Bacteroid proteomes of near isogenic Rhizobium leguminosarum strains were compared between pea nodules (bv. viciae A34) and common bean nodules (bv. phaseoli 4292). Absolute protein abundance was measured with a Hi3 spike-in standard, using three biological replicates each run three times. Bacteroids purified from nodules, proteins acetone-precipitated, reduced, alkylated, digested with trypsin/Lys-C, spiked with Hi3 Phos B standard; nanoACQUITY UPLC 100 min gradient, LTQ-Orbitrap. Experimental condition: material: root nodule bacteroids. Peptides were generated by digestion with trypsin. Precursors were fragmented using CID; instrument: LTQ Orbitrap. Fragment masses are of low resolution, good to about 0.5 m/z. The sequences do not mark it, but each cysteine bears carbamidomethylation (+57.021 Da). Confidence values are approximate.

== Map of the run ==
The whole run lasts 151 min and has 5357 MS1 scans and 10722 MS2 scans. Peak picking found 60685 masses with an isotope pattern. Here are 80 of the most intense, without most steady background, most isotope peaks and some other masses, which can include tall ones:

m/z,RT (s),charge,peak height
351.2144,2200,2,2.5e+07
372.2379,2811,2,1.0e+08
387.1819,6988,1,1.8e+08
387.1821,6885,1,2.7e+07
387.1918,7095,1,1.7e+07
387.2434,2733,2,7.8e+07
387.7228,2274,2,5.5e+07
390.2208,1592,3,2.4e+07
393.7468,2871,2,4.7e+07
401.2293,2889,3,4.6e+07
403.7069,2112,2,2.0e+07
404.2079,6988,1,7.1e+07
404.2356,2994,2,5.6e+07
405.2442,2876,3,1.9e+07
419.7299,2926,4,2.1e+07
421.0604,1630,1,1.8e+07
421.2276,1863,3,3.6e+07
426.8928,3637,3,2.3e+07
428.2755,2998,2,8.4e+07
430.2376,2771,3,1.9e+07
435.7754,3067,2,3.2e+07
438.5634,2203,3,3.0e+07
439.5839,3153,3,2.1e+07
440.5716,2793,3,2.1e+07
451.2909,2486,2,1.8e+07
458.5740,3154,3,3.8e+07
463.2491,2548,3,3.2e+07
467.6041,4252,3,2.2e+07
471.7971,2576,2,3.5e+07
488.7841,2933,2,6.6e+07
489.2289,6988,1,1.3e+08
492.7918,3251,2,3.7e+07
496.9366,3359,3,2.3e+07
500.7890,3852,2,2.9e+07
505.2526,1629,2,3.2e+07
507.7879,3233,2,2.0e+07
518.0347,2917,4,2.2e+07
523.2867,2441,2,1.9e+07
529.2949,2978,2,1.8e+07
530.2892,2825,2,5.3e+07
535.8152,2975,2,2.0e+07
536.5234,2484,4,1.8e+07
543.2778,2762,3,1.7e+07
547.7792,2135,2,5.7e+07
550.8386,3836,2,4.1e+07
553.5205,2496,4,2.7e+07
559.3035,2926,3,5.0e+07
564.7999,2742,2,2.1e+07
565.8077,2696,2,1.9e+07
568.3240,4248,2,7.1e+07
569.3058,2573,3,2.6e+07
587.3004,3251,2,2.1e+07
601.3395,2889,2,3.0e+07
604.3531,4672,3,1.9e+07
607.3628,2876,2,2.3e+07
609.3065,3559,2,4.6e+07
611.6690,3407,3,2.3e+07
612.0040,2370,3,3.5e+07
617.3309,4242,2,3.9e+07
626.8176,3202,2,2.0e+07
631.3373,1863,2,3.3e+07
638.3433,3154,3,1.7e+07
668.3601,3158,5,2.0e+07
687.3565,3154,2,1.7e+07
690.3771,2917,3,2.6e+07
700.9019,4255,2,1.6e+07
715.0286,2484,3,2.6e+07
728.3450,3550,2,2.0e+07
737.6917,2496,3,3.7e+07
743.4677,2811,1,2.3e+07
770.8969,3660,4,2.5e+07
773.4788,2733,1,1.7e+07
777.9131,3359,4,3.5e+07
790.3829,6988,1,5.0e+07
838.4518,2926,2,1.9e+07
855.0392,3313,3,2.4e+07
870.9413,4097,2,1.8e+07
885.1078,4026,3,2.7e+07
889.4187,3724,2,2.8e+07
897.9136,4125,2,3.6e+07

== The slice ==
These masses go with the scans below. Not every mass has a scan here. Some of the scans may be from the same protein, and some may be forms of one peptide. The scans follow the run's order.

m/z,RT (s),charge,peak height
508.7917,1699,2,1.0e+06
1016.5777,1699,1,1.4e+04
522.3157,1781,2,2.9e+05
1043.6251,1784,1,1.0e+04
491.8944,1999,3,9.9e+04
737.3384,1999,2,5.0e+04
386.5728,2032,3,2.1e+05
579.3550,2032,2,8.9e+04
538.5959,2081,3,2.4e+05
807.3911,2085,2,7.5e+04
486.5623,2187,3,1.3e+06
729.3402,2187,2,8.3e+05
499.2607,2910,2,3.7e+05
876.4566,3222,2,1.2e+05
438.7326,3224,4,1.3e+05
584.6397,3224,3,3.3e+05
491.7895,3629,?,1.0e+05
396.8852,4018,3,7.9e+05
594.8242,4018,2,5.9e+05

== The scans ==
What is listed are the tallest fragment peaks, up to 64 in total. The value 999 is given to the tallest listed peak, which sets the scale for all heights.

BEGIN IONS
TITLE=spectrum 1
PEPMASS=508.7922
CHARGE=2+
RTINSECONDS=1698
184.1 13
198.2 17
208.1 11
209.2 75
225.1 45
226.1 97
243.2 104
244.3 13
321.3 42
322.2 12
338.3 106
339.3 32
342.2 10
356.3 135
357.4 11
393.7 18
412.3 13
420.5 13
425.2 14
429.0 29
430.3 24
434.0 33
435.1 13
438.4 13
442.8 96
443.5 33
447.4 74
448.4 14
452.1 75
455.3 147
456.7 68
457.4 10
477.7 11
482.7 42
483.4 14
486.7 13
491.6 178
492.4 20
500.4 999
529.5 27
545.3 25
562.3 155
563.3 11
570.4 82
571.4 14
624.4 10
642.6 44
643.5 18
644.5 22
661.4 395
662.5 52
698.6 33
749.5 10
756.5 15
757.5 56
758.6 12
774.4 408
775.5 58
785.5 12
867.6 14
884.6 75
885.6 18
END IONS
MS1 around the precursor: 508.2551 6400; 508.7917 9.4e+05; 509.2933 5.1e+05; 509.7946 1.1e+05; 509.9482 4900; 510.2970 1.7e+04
Rank 1: NKLVDKSVN
Certainty: confident
From: Ketol-acid reductoisomerase (NADP(+)) (ilvC, A0A444IJ09)
Matched peaks: b2-H2O at 225.1; b2-NH3 at 226.1; b2 at 243.2; b3-H2O at 338.3; b3 at 356.3; b3 isotope at 357.4; y4-NH3 at 430.3; b8++ or y8-H2O++ at 442.8; y4 at 447.4; y4 isotope at 448.4; y8++ at 452.1; b4 at 455.3; y5-NH3 at 545.3; y5 at 562.3; y5 isotope at 563.3; b5 at 570.4; b5 isotope at 571.4; y6 at 661.4; y6 isotope at 662.5; b6 at 698.6; y7 at 774.4; y7 isotope at 775.5

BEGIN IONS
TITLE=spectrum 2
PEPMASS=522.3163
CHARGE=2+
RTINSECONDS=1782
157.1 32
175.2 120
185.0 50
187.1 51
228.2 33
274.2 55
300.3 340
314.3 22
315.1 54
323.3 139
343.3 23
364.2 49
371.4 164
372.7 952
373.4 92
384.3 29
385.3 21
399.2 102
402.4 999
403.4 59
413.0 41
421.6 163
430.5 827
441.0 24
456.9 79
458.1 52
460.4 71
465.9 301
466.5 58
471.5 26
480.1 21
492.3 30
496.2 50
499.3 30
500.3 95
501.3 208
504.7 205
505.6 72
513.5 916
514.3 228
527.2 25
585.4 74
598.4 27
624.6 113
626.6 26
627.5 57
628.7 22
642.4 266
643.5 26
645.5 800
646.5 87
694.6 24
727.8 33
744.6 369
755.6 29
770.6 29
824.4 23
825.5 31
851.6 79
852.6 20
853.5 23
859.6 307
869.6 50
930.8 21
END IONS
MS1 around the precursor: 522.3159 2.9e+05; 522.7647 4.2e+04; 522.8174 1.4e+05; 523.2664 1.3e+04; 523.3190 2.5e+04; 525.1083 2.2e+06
Rank 1: LADVKDKVR
Certainty: confident
From: Trigger factor (tig, A0A8G2MRP0)
Matched peaks: y1 at 175.2; y2 at 274.2; b3 at 300.3; y5++ at 323.3; y6++ at 372.7; b4 at 399.2; y3 at 402.4; y3 isotope at 403.4; y7++ at 430.5; y8++ at 465.9; y4-NH3 at 500.3; precursor-H2O++ at 513.5; y5-H2O at 627.5; b6 at 642.4; b6 isotope at 643.5; y5 at 645.5; y5 isotope at 646.5; y6 at 744.6; b7 at 770.6; b8-H2O at 851.6; y7 at 859.6; b8 at 869.6

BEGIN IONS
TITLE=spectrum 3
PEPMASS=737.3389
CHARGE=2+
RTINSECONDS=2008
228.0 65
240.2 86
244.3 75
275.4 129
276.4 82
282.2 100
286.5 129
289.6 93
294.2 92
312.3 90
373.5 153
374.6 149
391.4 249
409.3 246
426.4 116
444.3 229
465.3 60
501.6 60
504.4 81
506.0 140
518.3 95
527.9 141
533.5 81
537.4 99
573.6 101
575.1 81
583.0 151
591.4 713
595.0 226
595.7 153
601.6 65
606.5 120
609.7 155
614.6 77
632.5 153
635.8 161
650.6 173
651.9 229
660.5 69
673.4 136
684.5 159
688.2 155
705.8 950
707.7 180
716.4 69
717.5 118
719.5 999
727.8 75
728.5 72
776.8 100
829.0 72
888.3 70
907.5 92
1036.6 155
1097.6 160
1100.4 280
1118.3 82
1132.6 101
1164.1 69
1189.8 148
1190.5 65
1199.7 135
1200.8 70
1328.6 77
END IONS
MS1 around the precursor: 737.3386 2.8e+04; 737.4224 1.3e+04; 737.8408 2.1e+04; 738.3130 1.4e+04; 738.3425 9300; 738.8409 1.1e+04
Rank 1: M[Oxidation]NDSHQIEEVGAK
Certainty: confident
From: Ketol-acid reductoisomerase (NADP(+)) (ilvC, A0A444IJ09)
Matched peaks: b2-H2O at 244.3; y3 at 275.4; y7++ at 373.5; y9++ at 506.0; b10-H2O++ at 591.4; y6-H2O at 614.6; y6 at 632.5; y10 at 1097.6; b9 at 1100.4; b10 at 1199.7; b10 isotope at 1200.8

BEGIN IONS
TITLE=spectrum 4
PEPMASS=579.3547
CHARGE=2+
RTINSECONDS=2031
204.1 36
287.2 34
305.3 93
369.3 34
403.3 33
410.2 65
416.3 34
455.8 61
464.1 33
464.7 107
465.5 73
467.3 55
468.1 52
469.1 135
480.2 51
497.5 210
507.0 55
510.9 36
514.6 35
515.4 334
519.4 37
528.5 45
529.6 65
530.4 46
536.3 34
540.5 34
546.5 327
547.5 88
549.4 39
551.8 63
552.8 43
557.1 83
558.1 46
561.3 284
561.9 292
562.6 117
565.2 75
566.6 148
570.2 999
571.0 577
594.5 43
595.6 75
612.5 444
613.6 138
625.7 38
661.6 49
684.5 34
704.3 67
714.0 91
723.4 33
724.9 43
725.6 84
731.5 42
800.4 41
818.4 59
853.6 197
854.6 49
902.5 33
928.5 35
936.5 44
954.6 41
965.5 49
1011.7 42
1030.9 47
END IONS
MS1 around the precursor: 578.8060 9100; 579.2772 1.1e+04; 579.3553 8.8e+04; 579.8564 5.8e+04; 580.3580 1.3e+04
Rank 1: RVLKDIQTGK
Certainty: confident
From: Ketol-acid reductoisomerase (NADP(+)) (ilvC, A0A444IJ09)
Matched peaks: y2 at 204.1; y3 at 305.3; b3 at 369.3; y4-NH3 at 416.3; b8-H2O++ at 469.1; b4 at 497.5; y5 at 546.5; y5 isotope at 547.5; precursor-H2O++ at 570.2; b5-H2O at 594.5; b5 at 612.5; b5 isotope at 613.6; y6 at 661.6; b6 at 725.6; b7 at 853.6; b7 isotope at 854.6; b8 at 954.6; b9 at 1011.7

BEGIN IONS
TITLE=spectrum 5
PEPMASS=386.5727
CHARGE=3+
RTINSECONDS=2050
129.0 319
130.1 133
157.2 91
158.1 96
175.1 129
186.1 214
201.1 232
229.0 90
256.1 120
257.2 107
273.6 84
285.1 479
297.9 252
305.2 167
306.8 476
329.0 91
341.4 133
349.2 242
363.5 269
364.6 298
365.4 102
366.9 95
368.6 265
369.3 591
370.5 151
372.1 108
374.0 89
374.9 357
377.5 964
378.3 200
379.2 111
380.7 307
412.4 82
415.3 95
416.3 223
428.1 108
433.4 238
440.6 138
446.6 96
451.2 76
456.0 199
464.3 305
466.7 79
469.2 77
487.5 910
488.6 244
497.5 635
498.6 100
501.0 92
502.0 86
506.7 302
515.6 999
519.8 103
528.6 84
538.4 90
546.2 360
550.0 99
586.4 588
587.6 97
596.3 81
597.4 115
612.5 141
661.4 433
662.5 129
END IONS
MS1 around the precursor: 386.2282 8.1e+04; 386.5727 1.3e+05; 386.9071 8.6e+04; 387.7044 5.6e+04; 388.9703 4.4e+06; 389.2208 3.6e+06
Same neutral mass as scan 4, in a different charge state and at about the same time. The peaks in common include scan 4's b3, b4, b5, y3, y5 and y6.
Rank 1: RVLKDIQTGK
Certainty: confident
From: Ketol-acid reductoisomerase (NADP(+)) (ilvC, A0A444IJ09)
Matched peaks: y5++ at 273.6; y3 at 305.2; b5++ at 306.8; a3 at 341.4; b6++ at 363.5; b3 at 369.3; precursor-H2O+++ at 380.7; y4-H2O at 415.3; y4 at 433.4; b4 at 497.5; b4 isotope at 498.6; b9++ at 506.7; y5 at 546.2; b5 at 612.5; y6 at 661.4; y6 isotope at 662.5

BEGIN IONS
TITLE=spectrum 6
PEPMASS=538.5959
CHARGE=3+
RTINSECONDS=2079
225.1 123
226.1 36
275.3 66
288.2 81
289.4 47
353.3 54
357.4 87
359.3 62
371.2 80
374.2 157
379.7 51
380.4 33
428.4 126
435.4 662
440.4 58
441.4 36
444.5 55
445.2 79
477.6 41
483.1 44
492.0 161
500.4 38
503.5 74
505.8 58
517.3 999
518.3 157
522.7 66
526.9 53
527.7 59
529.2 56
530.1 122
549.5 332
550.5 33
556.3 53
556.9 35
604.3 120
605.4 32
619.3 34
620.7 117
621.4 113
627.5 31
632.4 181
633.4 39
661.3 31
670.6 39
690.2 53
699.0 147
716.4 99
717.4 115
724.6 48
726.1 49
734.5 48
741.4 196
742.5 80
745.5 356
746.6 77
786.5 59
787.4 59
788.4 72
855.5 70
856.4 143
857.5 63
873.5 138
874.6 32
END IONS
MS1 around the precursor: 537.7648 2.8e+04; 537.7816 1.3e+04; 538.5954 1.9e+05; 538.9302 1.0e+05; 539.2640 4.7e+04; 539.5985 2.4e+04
Relative to scan 3, this peptide measures about 140.10 Da heavier. Recurring here: that scan's y3, y6 and y9++.
Rank 1: RMNDSHQIEEVGAK
Certainty: confident
From: Ketol-acid reductoisomerase (NADP(+)) (ilvC, A0A444IJ09)
Matched peaks: y3 at 275.3; b2 at 288.2; y4 or a3 at 374.2; y8-H2O++ at 428.4; b7++ at 435.4; b8++ at 492.0; y9++ at 505.8; b4 at 517.3; b4 isotope at 518.3; y10++ at 549.5; b9++ at 556.3; b5 at 604.3; b5 isotope at 605.4; b10++ at 620.7; y6 at 632.4; y6 isotope at 633.4; b12++ at 699.0; b13++ at 734.5; b6 at 741.4; b6 isotope at 742.5; y7 at 745.5; y7 isotope at 746.6; y8-NH3 at 856.4; y8-NH3 isotope at 857.5; y8 at 873.5; y8 isotope at 874.6

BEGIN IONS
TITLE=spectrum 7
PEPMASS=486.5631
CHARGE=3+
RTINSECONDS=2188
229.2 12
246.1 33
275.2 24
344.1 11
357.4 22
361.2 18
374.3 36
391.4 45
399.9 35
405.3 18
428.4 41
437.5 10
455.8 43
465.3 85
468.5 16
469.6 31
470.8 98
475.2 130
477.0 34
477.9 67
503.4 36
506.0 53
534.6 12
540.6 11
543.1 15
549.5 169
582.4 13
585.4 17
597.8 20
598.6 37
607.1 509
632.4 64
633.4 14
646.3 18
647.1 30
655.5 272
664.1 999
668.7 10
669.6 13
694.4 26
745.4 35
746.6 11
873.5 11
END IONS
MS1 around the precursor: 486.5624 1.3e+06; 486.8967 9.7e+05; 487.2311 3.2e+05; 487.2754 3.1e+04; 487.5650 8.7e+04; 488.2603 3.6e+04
Compared with scan 3, this peptide measures about 16.00 Da lighter. The peaks in common include that scan's y3, y6 and y9++.
Rank 1: MNDSHQIEEVGAK
Certainty: confident
From: Ketol-acid reductoisomerase (NADP(+)) (ilvC, A0A444IJ09)
Matched peaks: b2 at 246.1; y3 at 275.2; y4 at 374.3; y8-H2O++ at 428.4; y5 at 503.4; y9++ at 506.0; y10++ at 549.5; y11++ at 607.1; y6 at 632.4; y6 isotope at 633.4; y12-NH3++ at 655.5; y12++ at 664.1; y7 at 745.4; y7 isotope at 746.6; y8 at 873.5

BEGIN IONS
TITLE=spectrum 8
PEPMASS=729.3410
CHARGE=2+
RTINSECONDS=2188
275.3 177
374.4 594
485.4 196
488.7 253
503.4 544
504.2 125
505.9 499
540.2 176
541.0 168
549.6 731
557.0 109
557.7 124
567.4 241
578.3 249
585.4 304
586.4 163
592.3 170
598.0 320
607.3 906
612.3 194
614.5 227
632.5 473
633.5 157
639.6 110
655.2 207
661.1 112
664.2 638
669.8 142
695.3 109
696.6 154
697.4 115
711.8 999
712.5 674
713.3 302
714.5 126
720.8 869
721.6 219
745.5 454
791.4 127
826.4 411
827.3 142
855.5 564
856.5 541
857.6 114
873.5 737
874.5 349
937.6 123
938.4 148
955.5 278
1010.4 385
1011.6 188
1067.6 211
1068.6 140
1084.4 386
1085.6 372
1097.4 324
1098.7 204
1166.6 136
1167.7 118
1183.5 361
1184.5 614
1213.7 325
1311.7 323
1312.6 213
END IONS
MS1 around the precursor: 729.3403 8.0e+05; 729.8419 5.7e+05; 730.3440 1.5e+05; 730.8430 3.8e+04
Same neutral mass as scan 7, at another charge and at about the same time. Shared peaks include that scan's y5, y6, y7, y8, y9++, y10++, y11++ and y12++.
Rank 1: MNDSHQIEEVGAK
Certainty: confident
From: Ketol-acid reductoisomerase (NADP(+)) (ilvC, A0A444IJ09)
Matched peaks: y3 at 275.3; y4 at 374.4; y5-H2O at 485.4; y5 at 503.4; y5 isotope at 504.2; y9++ at 505.9; y10++ at 549.6; b5-H2O at 567.4; b5 at 585.4; y11++ at 607.3; y6 at 632.5; y6 isotope at 633.5; y12++ at 664.2; b6-H2O at 695.3; precursor-H2O++ at 720.8; y7 at 745.5; b7 at 826.4; b7 isotope at 827.3; y8 at 873.5; y8 isotope at 874.5; b8-NH3 at 938.4; b8 at 955.5; y9 at 1010.4; b9-NH3 at 1067.6; b9-NH3 isotope at 1068.6; b9 at 1084.4; y10 at 1097.4; b10-NH3 at 1166.6; b10-NH3 isotope at 1167.7; b10 at 1183.5; b12 at 1311.7; b12 isotope at 1312.6

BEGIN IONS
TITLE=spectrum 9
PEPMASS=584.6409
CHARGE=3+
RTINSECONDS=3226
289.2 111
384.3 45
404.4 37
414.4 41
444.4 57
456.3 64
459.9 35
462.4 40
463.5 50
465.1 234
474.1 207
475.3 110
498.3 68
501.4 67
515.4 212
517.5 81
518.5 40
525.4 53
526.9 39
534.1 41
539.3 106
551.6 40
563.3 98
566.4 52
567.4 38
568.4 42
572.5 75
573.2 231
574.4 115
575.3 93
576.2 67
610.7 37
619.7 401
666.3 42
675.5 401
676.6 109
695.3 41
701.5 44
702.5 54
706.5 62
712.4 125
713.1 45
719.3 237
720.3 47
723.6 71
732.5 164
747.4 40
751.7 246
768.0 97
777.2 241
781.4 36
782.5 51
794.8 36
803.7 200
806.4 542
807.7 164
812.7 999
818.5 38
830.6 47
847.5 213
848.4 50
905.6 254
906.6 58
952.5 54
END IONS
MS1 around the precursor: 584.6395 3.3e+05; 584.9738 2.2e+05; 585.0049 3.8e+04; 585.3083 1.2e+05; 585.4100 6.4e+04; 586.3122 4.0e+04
Rank 1: KAEADGFKVMTVADAAK
Certainty: confident
From: Ketol-acid reductoisomerase (NADP(+)) (ilvC, A0A444IJ09)
Matched peaks: y3 at 289.2; b9++ at 474.1; y5 at 475.3; b5-NH3 at 498.3; b5 at 515.4; y10++ at 517.5; b10++ at 539.3; y6 at 574.4; y12++ at 619.7; y7 at 675.5; y7 isotope at 676.6; y14++ at 712.4; b7 at 719.3; b7 isotope at 720.3; b14++ at 732.5; b15++ or y15-H2O++ at 768.0; y15++ at 777.2; b16++ or y16-H2O++ at 803.7; y8 at 806.4; y16++ at 812.7; b8 at 847.5; b8 isotope at 848.4; y9 at 905.6; y9 isotope at 906.6

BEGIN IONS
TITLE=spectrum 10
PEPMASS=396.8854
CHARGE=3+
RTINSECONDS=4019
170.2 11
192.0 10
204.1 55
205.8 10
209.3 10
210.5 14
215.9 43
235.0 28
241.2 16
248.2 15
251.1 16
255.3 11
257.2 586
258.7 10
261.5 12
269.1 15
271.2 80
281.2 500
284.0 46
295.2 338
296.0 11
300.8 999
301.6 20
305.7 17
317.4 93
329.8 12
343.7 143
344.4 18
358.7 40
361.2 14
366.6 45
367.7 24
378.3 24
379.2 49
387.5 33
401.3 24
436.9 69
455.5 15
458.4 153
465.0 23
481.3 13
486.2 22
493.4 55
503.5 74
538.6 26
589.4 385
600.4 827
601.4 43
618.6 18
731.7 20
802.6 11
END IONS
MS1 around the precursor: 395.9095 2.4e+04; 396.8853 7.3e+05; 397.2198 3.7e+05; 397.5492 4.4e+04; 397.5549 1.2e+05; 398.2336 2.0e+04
Rank 1: LRGMMPWIGK
Certainty: probable
From: Ketol-acid reductoisomerase (NADP(+)) (ilvC, A0A444IJ09)
Matched peaks: y2 at 204.1; b5++ at 295.2; y5++ at 300.8; y3 at 317.4; b6++ at 343.7; y6++ at 366.6; b7++ at 436.9; b4 at 458.4; b8++ at 493.4; y4 at 503.5; y9++ at 538.6; b5 at 589.4; y5 at 600.4; y5 isotope at 601.4

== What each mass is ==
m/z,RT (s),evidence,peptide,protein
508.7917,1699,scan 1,NKLVDKSVN,ilvC
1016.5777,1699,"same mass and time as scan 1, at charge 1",NKLVDKSVN,ilvC
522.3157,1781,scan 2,LADVKDKVR,tig
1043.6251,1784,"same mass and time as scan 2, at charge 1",LADVKDKVR,tig
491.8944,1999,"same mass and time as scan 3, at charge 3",M[Oxidation]NDSHQIEEVGAK,ilvC
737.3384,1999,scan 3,M[Oxidation]NDSHQIEEVGAK,ilvC
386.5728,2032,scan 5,RVLKDIQTGK,ilvC
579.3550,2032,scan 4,RVLKDIQTGK,ilvC
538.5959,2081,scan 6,RMNDSHQIEEVGAK,ilvC
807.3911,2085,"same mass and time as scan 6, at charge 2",RMNDSHQIEEVGAK,ilvC
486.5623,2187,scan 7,MNDSHQIEEVGAK,ilvC
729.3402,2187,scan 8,MNDSHQIEEVGAK,ilvC
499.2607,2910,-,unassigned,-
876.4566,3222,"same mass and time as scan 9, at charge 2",KAEADGFKVMTVADAAK,ilvC
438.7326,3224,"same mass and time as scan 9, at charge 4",KAEADGFKVMTVADAAK,ilvC
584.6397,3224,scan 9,KAEADGFKVMTVADAAK,ilvC
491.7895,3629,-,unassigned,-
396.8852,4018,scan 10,LRGMMPWIGK,ilvC
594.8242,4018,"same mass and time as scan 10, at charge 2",LRGMMPWIGK,ilvC

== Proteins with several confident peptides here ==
- Scans 1, 3, 4, 5, 6, 7, 8, 9 and 10: 6 peptides of Ketol-acid reductoisomerase (NADP(+)) (ilvC, A0A444IJ09). These scans cover residues 56-72, 277-286 and 307-339 of its 339 residues.